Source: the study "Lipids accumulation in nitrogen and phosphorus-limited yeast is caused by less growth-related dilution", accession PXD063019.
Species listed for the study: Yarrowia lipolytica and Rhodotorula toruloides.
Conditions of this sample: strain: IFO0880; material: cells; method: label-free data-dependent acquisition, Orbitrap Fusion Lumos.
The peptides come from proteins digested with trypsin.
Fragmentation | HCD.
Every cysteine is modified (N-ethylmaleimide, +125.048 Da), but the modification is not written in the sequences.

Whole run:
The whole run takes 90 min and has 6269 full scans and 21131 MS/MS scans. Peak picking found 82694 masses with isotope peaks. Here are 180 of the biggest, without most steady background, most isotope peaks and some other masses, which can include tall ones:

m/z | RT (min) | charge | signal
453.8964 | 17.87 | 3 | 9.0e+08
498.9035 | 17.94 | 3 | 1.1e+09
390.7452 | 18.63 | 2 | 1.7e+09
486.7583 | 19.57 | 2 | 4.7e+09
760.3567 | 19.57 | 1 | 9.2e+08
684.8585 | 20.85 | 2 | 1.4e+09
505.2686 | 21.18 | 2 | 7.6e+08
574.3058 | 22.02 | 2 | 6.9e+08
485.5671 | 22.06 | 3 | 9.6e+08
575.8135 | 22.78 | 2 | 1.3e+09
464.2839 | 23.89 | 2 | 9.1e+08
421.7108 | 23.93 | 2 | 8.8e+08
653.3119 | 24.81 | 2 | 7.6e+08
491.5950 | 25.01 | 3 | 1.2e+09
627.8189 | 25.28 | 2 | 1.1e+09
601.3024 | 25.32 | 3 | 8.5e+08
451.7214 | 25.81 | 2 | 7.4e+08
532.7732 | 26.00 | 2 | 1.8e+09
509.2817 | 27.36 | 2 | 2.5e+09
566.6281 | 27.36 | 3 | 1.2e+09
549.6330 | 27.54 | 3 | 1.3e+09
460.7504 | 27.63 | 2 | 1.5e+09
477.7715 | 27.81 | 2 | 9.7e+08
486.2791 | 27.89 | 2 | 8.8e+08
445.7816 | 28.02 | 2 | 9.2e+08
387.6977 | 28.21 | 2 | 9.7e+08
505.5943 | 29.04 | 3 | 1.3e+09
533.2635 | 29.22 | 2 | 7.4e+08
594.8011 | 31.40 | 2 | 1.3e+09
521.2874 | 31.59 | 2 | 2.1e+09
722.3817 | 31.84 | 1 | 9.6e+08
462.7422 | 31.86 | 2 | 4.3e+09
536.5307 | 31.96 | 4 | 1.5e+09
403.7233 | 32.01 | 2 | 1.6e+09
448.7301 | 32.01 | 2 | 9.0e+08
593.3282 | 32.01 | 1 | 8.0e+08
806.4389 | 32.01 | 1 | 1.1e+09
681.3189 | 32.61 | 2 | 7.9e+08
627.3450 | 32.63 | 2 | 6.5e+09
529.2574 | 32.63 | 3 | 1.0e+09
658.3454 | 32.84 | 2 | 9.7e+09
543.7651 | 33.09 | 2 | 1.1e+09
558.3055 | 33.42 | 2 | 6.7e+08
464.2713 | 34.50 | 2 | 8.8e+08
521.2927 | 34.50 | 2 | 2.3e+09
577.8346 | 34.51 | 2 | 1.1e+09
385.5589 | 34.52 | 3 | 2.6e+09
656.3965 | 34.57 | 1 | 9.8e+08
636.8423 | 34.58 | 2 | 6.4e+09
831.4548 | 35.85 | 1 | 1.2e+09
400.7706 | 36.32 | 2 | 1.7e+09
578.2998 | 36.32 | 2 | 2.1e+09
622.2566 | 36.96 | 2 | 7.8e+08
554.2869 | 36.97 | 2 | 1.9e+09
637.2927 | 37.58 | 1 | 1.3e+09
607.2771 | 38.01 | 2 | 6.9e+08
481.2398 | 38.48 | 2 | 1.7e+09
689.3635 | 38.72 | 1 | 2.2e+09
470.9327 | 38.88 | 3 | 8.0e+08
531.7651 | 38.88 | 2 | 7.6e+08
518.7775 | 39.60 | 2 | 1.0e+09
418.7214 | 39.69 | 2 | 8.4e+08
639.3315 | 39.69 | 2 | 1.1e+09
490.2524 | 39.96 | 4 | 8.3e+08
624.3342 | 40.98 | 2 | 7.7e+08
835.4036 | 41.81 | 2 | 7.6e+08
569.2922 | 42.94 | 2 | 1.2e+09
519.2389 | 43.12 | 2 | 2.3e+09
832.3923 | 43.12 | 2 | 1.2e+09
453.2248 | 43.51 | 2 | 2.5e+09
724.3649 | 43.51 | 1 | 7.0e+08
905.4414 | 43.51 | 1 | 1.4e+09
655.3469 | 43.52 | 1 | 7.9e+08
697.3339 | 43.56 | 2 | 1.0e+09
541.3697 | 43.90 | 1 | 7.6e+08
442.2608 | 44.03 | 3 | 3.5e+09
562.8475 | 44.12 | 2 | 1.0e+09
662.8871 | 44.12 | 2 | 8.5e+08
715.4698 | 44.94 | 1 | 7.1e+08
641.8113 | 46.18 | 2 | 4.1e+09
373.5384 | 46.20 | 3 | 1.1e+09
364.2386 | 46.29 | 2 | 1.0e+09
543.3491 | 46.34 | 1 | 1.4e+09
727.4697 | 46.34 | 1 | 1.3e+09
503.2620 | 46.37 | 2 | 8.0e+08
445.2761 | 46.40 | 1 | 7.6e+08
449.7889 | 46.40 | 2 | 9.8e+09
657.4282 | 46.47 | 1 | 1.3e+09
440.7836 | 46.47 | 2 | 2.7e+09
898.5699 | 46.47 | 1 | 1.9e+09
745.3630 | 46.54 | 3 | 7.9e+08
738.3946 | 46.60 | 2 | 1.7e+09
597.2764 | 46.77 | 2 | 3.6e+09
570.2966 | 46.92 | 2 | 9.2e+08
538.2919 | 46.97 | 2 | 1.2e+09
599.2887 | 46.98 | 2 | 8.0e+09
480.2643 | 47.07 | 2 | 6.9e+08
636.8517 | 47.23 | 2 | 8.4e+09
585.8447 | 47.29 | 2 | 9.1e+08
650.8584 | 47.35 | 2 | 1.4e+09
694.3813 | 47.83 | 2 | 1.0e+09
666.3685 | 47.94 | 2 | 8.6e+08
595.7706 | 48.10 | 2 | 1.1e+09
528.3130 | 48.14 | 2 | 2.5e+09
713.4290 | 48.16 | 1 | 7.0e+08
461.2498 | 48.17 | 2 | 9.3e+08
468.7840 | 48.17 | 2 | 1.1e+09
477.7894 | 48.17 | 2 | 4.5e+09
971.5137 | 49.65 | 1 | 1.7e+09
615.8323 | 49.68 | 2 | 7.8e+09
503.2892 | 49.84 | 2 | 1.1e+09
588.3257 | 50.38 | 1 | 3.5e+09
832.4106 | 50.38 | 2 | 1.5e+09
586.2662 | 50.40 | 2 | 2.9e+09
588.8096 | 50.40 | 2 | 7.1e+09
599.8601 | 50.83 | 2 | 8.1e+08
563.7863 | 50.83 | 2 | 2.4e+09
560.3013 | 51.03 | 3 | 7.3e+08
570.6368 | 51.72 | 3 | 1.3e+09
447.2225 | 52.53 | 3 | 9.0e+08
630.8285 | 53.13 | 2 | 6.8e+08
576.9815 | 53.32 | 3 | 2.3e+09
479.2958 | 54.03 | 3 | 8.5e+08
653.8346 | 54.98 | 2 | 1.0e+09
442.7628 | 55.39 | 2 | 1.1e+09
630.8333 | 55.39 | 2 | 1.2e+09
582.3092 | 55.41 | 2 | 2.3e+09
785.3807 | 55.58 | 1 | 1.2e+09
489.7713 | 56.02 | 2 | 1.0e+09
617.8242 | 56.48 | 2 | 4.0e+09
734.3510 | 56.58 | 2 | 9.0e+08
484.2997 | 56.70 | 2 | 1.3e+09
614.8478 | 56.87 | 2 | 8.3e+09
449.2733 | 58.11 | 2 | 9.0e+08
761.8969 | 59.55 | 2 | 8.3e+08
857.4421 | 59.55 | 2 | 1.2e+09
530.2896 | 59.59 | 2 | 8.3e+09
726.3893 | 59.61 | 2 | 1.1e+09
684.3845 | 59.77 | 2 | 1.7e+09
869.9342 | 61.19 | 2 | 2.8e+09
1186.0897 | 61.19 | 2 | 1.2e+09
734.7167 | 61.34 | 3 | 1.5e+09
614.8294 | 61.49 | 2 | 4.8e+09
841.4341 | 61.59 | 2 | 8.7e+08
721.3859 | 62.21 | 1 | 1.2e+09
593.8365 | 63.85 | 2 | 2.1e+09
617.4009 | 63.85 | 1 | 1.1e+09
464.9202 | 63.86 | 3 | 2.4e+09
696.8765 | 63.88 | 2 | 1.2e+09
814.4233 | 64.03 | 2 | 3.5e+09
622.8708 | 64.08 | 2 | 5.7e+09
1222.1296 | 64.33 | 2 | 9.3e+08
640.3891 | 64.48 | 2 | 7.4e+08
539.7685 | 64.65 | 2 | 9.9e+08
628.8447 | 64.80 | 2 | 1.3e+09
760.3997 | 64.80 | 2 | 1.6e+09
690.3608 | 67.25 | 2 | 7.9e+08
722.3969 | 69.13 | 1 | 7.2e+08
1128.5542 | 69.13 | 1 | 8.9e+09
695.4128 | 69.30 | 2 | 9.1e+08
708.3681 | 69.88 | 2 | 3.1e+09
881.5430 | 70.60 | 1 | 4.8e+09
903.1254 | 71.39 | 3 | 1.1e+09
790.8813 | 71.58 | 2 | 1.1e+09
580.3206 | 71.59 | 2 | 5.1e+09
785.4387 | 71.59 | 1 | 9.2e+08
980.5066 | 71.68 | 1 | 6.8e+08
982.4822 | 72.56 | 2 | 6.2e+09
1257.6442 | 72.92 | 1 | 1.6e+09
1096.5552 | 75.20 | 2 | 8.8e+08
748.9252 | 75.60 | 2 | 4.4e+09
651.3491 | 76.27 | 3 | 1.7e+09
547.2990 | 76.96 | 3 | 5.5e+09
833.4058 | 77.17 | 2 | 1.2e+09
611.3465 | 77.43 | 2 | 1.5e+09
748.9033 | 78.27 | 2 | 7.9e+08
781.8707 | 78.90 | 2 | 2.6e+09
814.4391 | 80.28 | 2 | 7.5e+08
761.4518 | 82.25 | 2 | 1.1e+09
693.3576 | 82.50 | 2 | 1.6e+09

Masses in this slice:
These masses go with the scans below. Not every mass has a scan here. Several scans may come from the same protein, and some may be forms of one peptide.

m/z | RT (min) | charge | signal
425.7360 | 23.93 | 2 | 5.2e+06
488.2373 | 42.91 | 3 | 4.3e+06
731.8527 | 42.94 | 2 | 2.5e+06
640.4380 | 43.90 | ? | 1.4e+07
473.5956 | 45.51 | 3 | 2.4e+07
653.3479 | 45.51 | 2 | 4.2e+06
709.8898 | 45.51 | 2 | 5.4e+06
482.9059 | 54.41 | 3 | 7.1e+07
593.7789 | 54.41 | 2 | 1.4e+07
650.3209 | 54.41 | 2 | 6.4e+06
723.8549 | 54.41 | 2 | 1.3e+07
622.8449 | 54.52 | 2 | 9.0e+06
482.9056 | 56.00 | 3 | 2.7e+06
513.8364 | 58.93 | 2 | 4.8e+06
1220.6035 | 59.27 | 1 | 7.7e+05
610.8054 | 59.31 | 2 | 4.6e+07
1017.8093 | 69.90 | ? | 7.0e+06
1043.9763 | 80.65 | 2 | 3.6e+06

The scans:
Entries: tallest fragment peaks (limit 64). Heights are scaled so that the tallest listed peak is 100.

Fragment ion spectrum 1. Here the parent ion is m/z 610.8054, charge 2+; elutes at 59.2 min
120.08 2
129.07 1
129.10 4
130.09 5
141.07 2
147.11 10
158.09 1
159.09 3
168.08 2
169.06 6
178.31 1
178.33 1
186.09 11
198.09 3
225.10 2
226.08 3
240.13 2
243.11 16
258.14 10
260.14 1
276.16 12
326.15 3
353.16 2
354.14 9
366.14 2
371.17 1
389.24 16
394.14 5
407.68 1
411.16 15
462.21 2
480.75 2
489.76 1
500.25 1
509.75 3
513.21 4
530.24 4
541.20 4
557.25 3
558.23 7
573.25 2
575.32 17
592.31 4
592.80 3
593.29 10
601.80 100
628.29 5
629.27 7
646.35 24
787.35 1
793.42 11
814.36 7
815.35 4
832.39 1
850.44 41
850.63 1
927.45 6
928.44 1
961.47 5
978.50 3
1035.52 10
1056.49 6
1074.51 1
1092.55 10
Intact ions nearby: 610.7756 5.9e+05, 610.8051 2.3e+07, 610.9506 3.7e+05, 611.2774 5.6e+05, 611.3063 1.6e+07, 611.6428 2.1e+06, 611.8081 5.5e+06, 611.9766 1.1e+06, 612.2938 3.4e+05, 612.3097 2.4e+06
Assignment: QGGQGFAWLEK
Certainty: 0.99
Lower-ranked matches: -
Marked peaks:
  120.08 Imm-F
  129.10 y1-H2O
  130.09 y1-NH3
  147.11 y1
  158.09 a2
  159.09 Imm-W
  168.08 b2-H2O
  169.06 b2-NH3
  186.09 b2
  225.10 b3-H2O
  226.08 b3-NH3
  243.11 b3
  258.14 y2-H2O
  276.16 y2
  353.16 b4-H2O
  354.14 b4-NH3
  371.17 b4
  389.24 y3
  411.16 b5-NH3
  462.21 internal-GFAW
  480.75 y8-H2O++
  489.76 y8++
  500.25 internal-AWLE
  509.75 y9-NH3++
  557.25 b6-H2O
  558.23 b6-NH3
  575.32 y4
  601.80 precursor-H2O++
  628.29 b7-H2O
  629.27 b7-NH3
  646.35 y5
  793.42 y6
  814.36 b8-H2O
  815.35 b8-NH3
  850.44 y7
  927.45 b9-H2O
  928.44 b9-NH3
  961.47 y8-NH3
  978.50 y8
  1035.52 y9
  1056.49 b10-H2O
  1092.55 y10

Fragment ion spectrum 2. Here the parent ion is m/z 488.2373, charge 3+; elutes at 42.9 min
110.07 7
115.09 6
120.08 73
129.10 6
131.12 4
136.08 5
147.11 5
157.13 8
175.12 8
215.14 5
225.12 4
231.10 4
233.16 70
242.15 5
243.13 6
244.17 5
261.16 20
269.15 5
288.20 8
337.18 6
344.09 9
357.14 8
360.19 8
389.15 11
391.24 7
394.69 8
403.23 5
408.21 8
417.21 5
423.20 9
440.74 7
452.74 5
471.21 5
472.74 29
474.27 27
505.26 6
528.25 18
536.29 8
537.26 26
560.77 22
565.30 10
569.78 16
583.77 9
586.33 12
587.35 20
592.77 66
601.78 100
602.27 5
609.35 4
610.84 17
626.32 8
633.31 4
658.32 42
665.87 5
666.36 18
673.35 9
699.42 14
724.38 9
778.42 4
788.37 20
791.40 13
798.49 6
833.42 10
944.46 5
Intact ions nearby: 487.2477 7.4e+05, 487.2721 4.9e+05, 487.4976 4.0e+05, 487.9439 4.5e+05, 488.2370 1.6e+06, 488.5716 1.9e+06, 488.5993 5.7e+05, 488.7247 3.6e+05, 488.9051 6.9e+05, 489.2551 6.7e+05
Assignment: FLEEGVDHIM[Oxidation]TR
Certainty: 0.99
Lower-ranked matches: -
Marked peaks:
  110.07 Imm-H
  120.08 Imm-F
  175.12 y1
  215.14 internal-LE-CO
  225.12 internal-LE-H2O
  233.16 a2
  243.13 internal-LE
  261.16 b2
  337.18 y5++
  394.69 y6++
  423.20 y3
  440.74 y8-CH4SO++
  472.74 y8++
  505.26 y9-CH4SO++
  528.25 y9-H2O++
  536.29 y4
  537.26 y9++
  569.78 y10-CH4SO++
  592.77 y10-H2O++
  601.78 y10++
  609.35 y5-CH4SO
  626.32 y11-CH4SO++
  658.32 y11++
  673.35 y5
  724.38 y6-CH4SO
  788.37 y6
  944.46 y8

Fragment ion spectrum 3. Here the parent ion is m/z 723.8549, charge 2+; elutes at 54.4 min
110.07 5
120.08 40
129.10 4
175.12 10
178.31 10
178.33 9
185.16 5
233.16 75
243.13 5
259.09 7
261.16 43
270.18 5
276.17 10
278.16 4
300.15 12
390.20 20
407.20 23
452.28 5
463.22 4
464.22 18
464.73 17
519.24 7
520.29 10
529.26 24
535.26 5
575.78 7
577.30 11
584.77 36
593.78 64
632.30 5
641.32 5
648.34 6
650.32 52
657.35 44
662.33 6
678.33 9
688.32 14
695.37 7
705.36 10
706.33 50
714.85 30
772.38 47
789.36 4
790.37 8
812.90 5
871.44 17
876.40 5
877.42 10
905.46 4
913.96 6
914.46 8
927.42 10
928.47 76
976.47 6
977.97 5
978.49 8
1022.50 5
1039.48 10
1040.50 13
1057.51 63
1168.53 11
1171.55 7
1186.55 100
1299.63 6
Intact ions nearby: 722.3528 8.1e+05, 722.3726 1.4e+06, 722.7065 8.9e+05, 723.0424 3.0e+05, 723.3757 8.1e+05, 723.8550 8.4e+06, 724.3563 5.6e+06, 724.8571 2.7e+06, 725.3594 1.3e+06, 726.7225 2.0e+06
Relative to scan 2, this peptide measures about 15.99 Da lighter. Recurring here: that scan's b2 and y1. Moved by the same mass: scan 2's y3 to 407.20, y4 to 520.29, y5 to 657.35, y6 to 772.38, y8 to 928.47.
Assignment: FLEEGVDHIMTR
Certainty: 0.99
Lower-ranked matches: -
Marked peaks:
  110.07 Imm-H
  120.08 Imm-F
  175.12 y1
  233.16 a2
  243.13 internal-LE
  259.09 internal-EE
  261.16 b2
  276.17 y2
  390.20 b3
  407.20 y3
  464.22 b8++
  464.73 y8++
  519.24 b4
  520.29 y4
  529.26 y9++
  584.77 y10-H2O++
  593.78 y10++
  641.32 y11-H2O++
  650.32 y11++
  657.35 y5
  714.85 precursor-H2O++
  772.38 y6
  871.44 y7
  927.42 b8
  928.47 y8
  1022.50 b9-H2O
  1039.48 y9-H2O
  1040.50 b9
  1057.51 y9
  1168.53 y10-H2O
  1171.55 b10
  1186.55 y10
  1299.63 y11

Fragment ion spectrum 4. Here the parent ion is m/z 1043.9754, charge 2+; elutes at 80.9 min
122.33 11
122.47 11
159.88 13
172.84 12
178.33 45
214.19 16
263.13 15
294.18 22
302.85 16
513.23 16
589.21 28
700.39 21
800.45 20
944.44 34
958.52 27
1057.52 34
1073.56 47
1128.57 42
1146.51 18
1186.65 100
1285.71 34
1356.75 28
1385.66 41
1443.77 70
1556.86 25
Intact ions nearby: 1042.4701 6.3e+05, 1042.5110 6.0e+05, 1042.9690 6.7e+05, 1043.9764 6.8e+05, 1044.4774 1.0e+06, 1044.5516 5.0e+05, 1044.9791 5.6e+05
Assignment: ASEDADIEQALSDTM[Oxidation]TVFK
Certainty: 0.90
Lower-ranked matches: -
Marked peaks:
  294.18 y2
  589.21 b6
  944.44 y8
  1057.52 y9
  1128.57 y10
  1385.66 y12

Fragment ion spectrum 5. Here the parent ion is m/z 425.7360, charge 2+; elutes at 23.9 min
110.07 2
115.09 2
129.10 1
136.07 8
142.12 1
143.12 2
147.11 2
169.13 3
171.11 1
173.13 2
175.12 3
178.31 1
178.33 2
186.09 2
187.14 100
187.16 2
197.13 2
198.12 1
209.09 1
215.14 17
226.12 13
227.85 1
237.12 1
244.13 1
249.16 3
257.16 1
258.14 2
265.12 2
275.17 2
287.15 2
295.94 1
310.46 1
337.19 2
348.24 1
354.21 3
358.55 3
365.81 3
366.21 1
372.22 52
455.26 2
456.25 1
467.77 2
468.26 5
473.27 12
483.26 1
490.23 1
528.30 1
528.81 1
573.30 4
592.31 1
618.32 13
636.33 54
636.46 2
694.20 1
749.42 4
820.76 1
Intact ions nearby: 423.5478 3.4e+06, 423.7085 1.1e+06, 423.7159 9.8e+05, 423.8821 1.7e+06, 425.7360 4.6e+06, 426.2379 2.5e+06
Assignment: TLYTPQK
Certainty: 0.99
Lower-ranked matches: -
Marked peaks:
  129.10 y1-H2O
  136.07 Imm-Y
  147.11 y1
  187.14 a2
  197.13 b2-H2O
  198.12 internal-PQ-CO
  215.14 b2
  226.12 internal-PQ
  237.12 internal-YT-CO
  257.16 y2-H2O
  258.14 y2-NH3
  265.12 internal-YT
  275.17 y2
  354.21 y3-H2O
  366.21 y6-H2O++
  372.22 y3
  455.26 y4-H2O
  456.25 y4-NH3
  473.27 y4
  618.32 y5-H2O
  636.33 y5
  749.42 y6

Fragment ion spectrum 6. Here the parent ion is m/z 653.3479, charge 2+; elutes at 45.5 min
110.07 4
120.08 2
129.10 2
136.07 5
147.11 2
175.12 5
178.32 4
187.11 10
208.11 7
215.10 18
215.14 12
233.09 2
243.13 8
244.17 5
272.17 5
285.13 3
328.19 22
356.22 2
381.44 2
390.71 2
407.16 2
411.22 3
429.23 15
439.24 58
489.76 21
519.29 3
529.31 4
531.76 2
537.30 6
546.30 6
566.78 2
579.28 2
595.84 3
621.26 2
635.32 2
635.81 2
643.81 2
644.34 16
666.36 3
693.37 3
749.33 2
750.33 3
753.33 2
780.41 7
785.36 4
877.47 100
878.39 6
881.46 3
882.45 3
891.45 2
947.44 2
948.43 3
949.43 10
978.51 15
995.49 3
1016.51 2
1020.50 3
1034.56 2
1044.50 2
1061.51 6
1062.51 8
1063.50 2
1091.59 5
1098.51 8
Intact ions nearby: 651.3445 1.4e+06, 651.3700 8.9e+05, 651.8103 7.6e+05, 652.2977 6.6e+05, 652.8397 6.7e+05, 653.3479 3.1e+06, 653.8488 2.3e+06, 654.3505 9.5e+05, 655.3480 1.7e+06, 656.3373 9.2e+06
Assignment: DVLTPGGHASVPR
Certainty: 0.99
Lower-ranked matches: -
Marked peaks:
  110.07 Imm-H
  175.12 y1
  187.11 a2
  215.10 b2
  215.14 internal-LT
  272.17 y2
  328.19 b3
  390.71 y8++
  411.22 b4-H2O
  429.23 b4
  439.24 y9++
  489.76 y10++
  529.31 y5
  537.30 y11-H2O++
  546.30 y11++
  595.84 y12++
  644.34 precursor-H2O++
  666.36 y6
  780.41 y8
  877.47 y9
  978.51 y10
  1016.51 b11-H2O
  1091.59 y11

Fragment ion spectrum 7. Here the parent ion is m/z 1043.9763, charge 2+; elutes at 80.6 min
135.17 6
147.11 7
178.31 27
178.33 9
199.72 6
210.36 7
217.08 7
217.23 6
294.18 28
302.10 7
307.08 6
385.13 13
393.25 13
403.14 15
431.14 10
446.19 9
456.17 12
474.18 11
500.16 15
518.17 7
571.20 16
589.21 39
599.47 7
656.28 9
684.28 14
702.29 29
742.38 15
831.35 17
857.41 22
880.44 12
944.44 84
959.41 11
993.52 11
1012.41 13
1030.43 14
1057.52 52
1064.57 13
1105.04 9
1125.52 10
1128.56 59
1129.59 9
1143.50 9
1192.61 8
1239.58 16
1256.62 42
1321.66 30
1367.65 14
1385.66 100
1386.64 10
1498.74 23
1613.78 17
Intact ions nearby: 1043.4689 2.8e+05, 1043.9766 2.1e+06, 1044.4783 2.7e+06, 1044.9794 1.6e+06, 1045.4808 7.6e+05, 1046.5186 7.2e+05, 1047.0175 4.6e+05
The same precursor as scan 4 and at about the same time. The peaks in common include that scan's b6, y2, y8, y9, y10 and y12.
Assignment: ASEDADIEQALSDTM[Oxidation]TVFK
Certainty: 0.99
Lower-ranked matches: -
Marked peaks:
  147.11 y1
  217.08 internal-SE
  294.18 y2
  302.10 internal-DAD
  385.13 b4-H2O
  393.25 y3
  403.14 b4
  431.14 internal-EDAD
  446.19 a5
  456.17 b5-H2O
  474.18 b5
  571.20 b6-H2O
  589.21 b6
  684.28 b7-H2O
  702.29 b7
  742.38 y6
  831.35 b8
  857.41 y7
  880.44 y8-CH4SO
  944.44 y8
  959.41 b9
  993.52 y9-CH4SO
  1012.41 b10-H2O
  1030.43 b10
  1057.52 y9
  1125.52 b11-H2O
  1128.56 y10
  1143.50 b11
  1192.61 y11-CH4SO
  1239.58 y11-NH3
  1256.62 y11
  1321.66 y12-CH4SO
  1367.65 y12-H2O
  1385.66 y12
  1498.74 y13
  1613.78 y14

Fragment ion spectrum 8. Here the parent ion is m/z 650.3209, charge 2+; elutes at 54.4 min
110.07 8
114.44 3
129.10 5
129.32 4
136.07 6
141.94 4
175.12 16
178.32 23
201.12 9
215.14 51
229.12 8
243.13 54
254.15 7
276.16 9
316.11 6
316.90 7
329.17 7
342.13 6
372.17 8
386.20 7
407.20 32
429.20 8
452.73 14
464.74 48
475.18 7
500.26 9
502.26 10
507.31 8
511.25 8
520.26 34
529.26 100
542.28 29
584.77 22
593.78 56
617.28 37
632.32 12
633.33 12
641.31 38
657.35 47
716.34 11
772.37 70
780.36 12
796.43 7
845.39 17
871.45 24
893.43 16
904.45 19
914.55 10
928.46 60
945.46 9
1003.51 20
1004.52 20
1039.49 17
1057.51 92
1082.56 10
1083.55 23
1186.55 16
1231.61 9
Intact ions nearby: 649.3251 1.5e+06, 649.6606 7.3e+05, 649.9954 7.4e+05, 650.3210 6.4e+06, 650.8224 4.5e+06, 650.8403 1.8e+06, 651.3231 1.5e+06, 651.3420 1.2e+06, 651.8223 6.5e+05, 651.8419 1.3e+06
Relative to scan 3, the neutral mass is about 147.07 Da lighter. The two peak together, so the shorter may have broken off the longer in the ion source. Shared peaks include scan 3's y6, y7, y8, y8++, y9, y9++, y10 and y10++. Shifted by that mass: that scan's b3 to 243.13 (b2 here), b4 to 372.17 (b3 here), b8 to 780.36 (b7 here), b9 to 893.43 (b8 here).
Assignment: LEEGVDHIMTR
Certainty: 0.99
Lower-ranked matches: -
Marked peaks:
  110.07 Imm-H
  175.12 y1
  215.14 a2
  243.13 b2
  276.16 y2
  316.11 internal-EEG
  329.17 y5++
  372.17 b3
  407.20 y3
  429.20 b4
  464.74 y8++
  520.26 y9-H2O++
  529.26 y9++
  584.77 y10-H2O++
  593.78 y10++
  641.31 precursor-H2O++
  657.35 y5
  772.37 y6
  780.36 b7
  871.45 y7
  893.43 b8
  928.46 y8
  1039.49 y9-H2O
  1057.51 y9
  1186.55 y10

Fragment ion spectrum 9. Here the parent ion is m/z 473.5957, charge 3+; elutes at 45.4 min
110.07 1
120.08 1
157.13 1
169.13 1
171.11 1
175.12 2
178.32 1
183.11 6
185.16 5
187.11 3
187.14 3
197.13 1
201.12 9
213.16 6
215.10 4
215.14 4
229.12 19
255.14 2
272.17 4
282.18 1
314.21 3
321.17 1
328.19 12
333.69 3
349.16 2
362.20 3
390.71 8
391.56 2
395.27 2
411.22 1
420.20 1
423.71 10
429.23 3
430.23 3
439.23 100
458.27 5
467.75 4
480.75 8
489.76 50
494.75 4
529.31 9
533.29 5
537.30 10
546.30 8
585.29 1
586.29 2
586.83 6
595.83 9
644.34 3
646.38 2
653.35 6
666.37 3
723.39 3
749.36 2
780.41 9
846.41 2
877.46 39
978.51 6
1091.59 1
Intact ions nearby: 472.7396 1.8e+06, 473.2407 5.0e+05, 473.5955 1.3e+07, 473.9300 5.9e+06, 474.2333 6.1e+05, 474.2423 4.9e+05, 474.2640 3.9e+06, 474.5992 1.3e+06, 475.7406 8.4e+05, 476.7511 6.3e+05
Against scan 6, this peptide measures about 113.08 Da heavier. The two peak together, so the shorter may have broken off the longer in the ion source. The peaks in common include that scan's y8++, y9, y9++, y10, y10++, y11, y11++ and y12++. Shifted by that mass: that scan's b2 to 328.19 (b3 here).
Assignment: LDVLTPGGHASVPR
Certainty: 0.99
Lower-ranked matches: -
Marked peaks:
  110.07 Imm-H
  169.13 internal-VP-CO
  175.12 y1
  185.16 internal-VL-CO
  187.11 internal-SV
  187.14 internal-LT-CO
  197.13 internal-VP
  201.12 a2
  213.16 internal-VL
  215.10 internal-DV
  215.14 internal-LT
  229.12 b2
  255.14 y2-NH3
  272.17 y2
  314.21 internal-VLT
  328.19 b3
  333.69 y6++
  349.16 internal-PGGH
  362.20 y7++
  390.71 y8++
  420.20 internal-PGGHA
  429.23 internal-DVLT
  430.23 y9-H2O++
  439.23 y9++
  458.27 y4
  480.75 y10-H2O++
  489.76 y10++
  529.31 y5
  537.30 y11-H2O++
  546.30 y11++
  586.83 y12-H2O++
  595.83 y12++
  644.34 y13-H2O++
  653.35 y13++
  666.37 y6
  723.39 y7
  780.41 y8
  877.46 y9
  978.51 y10
  1091.59 y11

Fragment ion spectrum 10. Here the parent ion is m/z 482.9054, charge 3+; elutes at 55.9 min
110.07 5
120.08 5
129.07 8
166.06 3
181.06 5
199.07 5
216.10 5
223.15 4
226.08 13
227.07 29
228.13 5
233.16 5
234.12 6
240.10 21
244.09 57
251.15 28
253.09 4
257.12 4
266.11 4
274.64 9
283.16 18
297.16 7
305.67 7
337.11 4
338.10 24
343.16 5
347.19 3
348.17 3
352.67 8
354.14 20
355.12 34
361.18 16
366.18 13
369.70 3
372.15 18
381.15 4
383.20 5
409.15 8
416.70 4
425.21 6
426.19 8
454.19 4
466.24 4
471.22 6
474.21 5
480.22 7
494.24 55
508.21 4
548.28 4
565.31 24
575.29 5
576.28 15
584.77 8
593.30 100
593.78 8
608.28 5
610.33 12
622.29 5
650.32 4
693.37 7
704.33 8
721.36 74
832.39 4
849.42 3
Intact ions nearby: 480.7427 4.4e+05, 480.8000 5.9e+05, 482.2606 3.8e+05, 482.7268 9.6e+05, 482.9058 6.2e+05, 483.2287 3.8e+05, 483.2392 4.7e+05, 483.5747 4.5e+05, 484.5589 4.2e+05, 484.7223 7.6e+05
Assignment: FLEEGVDHIMTR
Certainty: 0.90
Lower-ranked matches: -
Marked peaks:
  110.07 Imm-H
  120.08 Imm-F
  233.16 a2
  576.28 b5
  584.77 y10-H2O++
  593.78 y10++
  650.32 y11++

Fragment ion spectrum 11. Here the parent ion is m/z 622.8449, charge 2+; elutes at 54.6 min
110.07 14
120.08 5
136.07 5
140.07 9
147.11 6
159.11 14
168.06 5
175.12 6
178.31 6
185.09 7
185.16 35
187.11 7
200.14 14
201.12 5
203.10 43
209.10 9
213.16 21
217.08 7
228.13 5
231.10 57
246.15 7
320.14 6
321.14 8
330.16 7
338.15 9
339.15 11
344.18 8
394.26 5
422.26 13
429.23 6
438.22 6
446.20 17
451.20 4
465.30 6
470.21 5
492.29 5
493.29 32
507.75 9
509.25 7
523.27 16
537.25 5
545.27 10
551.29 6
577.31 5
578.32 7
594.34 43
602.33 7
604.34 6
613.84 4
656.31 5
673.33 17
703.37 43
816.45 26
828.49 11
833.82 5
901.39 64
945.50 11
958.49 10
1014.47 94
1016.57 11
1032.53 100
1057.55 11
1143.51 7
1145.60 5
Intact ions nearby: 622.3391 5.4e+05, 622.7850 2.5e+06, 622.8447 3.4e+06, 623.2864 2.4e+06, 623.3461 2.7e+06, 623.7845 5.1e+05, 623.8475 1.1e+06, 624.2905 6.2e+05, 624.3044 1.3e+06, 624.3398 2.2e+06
Assignment: VLSEITNLEAR
Certainty: 0.99
Lower-ranked matches: -
Marked peaks:
  175.12 y1
  185.16 a2
  213.16 b2
  246.15 y2
  330.16 internal-LSE
  344.18 internal-EIT
  429.23 b4
  602.33 y5
  613.84 precursor-H2O++
  703.37 y6
  816.45 y7
  945.50 y8
  1032.53 y9
  1145.60 y10

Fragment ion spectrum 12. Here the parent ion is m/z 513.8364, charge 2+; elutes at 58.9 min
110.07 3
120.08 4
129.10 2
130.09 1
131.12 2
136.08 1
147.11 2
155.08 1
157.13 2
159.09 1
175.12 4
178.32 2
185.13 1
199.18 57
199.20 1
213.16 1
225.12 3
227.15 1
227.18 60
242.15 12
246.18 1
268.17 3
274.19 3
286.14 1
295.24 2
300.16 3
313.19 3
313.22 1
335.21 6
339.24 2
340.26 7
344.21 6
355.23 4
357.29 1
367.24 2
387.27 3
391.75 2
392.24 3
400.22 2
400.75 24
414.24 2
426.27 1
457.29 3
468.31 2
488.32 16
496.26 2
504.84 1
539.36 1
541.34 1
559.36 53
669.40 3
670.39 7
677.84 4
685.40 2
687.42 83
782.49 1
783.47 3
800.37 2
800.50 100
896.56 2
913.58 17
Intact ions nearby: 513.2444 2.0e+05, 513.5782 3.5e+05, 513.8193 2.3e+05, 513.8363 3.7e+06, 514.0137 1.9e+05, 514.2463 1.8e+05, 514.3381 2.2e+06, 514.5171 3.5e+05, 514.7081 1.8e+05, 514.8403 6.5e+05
Assignment: ILIQATIVR
Certainty: 0.99
Lower-ranked matches: -
Marked peaks:
  175.12 y1
  199.18 a2
  213.16 internal-IV
  227.18 b2
  242.15 internal-IQ
  274.19 y2
  313.19 internal-IQA
  335.21 y6-H2O++
  340.26 b3
  344.21 y6++
  355.23 internal-LIQ
  387.27 y3
  391.75 y7-H2O++
  392.24 y7-NH3++
  400.75 y7++
  426.27 internal-LIQA
  457.29 y8++
  468.31 b4
  488.32 y4
  504.84 precursor-H2O++
  539.36 b5
  541.34 y5-H2O
  559.36 y5
  669.40 y6-H2O
  670.39 y6-NH3
  687.42 y6
  782.49 y7-H2O
  783.47 y7-NH3
  800.50 y7
  896.56 y8-NH3
  913.58 y8

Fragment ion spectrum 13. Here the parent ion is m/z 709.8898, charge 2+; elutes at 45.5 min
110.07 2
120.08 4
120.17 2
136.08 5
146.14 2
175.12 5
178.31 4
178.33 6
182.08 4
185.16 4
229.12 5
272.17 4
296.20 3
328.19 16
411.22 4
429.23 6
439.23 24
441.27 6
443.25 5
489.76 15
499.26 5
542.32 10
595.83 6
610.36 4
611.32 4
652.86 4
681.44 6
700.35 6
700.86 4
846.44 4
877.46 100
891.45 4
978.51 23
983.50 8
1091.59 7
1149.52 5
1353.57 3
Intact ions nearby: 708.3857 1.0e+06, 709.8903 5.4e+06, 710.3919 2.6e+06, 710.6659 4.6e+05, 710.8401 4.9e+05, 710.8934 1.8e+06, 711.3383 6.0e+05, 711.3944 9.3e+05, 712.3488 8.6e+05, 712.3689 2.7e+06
Same neutral mass as scan 9, at another charge and at about the same time. Recurring here: that scan's y1, y2, y9, y9++, y10, y10++, y11 and y12++.
Assignment: LDVLTPGGHASVPR
Certainty: 0.90
Lower-ranked matches: -
Marked peaks:
  110.07 Imm-H
  175.12 y1
  229.12 b2
  272.17 y2
  328.19 b3
  429.23 internal-DVLT
  439.23 y9++
  441.27 b4
  489.76 y10++
  542.32 b5
  595.83 y12++
  877.46 y9
  978.51 y10
  1091.59 y11

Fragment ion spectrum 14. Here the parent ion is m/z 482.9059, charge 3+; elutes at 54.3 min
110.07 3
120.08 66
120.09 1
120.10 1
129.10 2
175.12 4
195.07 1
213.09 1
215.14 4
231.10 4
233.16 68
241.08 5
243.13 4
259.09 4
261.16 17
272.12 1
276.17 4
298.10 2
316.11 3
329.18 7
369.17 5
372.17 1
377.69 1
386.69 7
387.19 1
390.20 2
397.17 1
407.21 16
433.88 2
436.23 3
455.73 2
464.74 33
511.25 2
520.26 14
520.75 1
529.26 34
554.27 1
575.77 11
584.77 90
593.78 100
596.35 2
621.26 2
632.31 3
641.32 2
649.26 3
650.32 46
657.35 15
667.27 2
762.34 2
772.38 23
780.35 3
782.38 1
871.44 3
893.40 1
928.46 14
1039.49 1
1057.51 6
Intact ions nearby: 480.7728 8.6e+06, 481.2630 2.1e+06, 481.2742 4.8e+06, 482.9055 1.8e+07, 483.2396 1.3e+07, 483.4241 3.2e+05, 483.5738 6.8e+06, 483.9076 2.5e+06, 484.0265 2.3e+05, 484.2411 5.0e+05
Same neutral mass as scan 3, at another charge and at about the same time. The peaks in common include that scan's y6, y7, y8, y8++, y9, y9++, y10++ and y11++.
Assignment: FLEEGVDHIMTR
Certainty: 0.99
Lower-ranked matches: -
Marked peaks:
  110.07 Imm-H
  120.08 Imm-F
  175.12 y1
  215.14 internal-LE-CO
  231.10 internal-EE-CO
  233.16 a2
  241.08 internal-EE-H2O
  243.13 internal-LE
  259.09 internal-EE
  261.16 b2
  272.12 internal-GVD
  276.17 y2
  298.10 internal-EEG-H2O
  316.11 internal-EEG
  329.18 y5++
  372.17 internal-LEE
  377.69 y6-H2O++
  386.69 y6++
  390.20 b3
  407.21 y3
  433.88 y11+++
  436.23 y7++
  455.73 y8-H2O++
  464.74 y8++
  520.75 b9++
  529.26 y9++
  584.77 y10-H2O++
  593.78 y10++
  641.32 y11-H2O++
  650.32 y11++
  657.35 y5
  772.38 y6
  871.44 y7
  928.46 y8
  1039.49 y9-H2O
  1057.51 y9

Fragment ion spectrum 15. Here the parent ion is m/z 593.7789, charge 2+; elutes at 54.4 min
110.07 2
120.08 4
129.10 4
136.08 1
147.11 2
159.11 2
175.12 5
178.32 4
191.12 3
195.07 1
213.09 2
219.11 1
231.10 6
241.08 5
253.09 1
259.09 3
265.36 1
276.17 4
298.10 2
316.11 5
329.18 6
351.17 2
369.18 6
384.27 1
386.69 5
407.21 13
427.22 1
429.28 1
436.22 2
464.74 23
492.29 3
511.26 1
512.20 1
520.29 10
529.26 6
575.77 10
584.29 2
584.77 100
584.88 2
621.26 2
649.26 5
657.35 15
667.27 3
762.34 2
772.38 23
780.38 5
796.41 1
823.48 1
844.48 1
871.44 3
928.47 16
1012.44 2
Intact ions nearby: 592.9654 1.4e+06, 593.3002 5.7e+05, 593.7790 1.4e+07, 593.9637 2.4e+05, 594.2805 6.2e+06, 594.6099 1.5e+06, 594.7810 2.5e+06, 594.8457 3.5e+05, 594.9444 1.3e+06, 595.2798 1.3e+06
Relative to scan 8, this peptide measures about 113.08 Da lighter. The two peak together, so the shorter may have broken off the longer in the ion source. Recurring here: scan 8's y3, y5, y5++, y6, y7, y8, y8++ and y9++. Moved by the same mass: that scan's b3 to 259.09 (b2 here), b4 to 316.11 (b3 here), b7 to 667.27 (b6 here).
Assignment: EEGVDHIMTR
Certainty: 0.99
Lower-ranked matches: -
Marked peaks:
  110.07 Imm-H
  175.12 y1
  231.10 a2
  241.08 b2-H2O
  253.09 internal-DH
  259.09 b2
  276.17 y2
  298.10 b3-H2O
  316.11 b3
  329.18 y5++
  386.69 y6++
  407.21 y3
  427.22 y7-H2O++
  436.22 y7++
  464.74 y8++
  512.20 b5-H2O
  520.29 y4
  529.26 y9++
  584.77 precursor-H2O++
  649.26 b6-H2O
  657.35 y5
  667.27 b6
  762.34 b7-H2O
  772.38 y6
  871.44 y7
  928.47 y8
  1012.44 b9

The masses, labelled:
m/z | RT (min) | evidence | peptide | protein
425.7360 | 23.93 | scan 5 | TLYTPQK | Cullin-1 (A0A2S9ZY05)
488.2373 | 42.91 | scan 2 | FLEEGVDHIM[Oxidation]TR | Cullin-1 (A0A2S9ZY05)
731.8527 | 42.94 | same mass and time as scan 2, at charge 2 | FLEEGVDHIM[Oxidation]TR | Cullin-1 (A0A2S9ZY05)
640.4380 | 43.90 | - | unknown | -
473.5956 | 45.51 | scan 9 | LDVLTPGGHASVPR | FGENESH: predicted gene_3.98 protein (A0A0K3CF28)
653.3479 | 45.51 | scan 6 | DVLTPGGHASVPR | FGENESH: predicted gene_3.98 protein (A0A0K3CF28)
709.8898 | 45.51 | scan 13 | LDVLTPGGHASVPR | FGENESH: predicted gene_3.98 protein (A0A0K3CF28)
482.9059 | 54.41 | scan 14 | FLEEGVDHIMTR | Cullin-1 (A0A2S9ZY05)
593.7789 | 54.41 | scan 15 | EEGVDHIMTR | Cullin-1 (A0A2S9ZY05)
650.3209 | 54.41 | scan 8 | LEEGVDHIMTR | Cullin-1 (A0A2S9ZY05)
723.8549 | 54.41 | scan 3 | FLEEGVDHIMTR | Cullin-1 (A0A2S9ZY05)
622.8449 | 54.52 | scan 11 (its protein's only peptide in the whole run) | VLSEITNLEAR | BY PROTMAP: gi|472584707|gb|EMS22293.1| Zn(2)-C7 fungal-type transcription factor [Rhodosporidium toruloides NP11] (A0A0K3CEU7) (rests on one peptide)
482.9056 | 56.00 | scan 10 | FLEEGVDHIMTR | Cullin-1 (A0A2S9ZY05)
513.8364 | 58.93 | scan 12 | ILIQATIVR | Cullin-1 (A0A2S9ZY05)
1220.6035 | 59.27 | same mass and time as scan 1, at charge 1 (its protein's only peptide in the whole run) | QGGQGFAWLEK | FGENESH: predicted gene_7.182 protein (A0A0K3CL59) (rests on one peptide)
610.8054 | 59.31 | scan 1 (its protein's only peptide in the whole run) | QGGQGFAWLEK | FGENESH: predicted gene_7.182 protein (A0A0K3CL59) (rests on one peptide)
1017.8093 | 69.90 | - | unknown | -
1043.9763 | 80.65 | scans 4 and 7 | ASEDADIEQALSDTM[Oxidation]TVFK | Cullin-1 (A0A2S9ZY05)

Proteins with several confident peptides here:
- Scans 2, 3, 4, 5, 7, 8, 10, 12, 14 and 15: 6 peptides of Cullin-1 (AAT19DRAFT_10797, A0A2S9ZY05). These scans cover residues 19-30, 452-470, 637-643 and 742-750 of its 809 residues.
- Scans 6, 9 and 13: 2 peptides of FGENESH: predicted gene_3.98 protein (FGENESH: predicted gene_3.98, A0A0K3CF28). These scans cover residues 861-874 of its 1128 residues.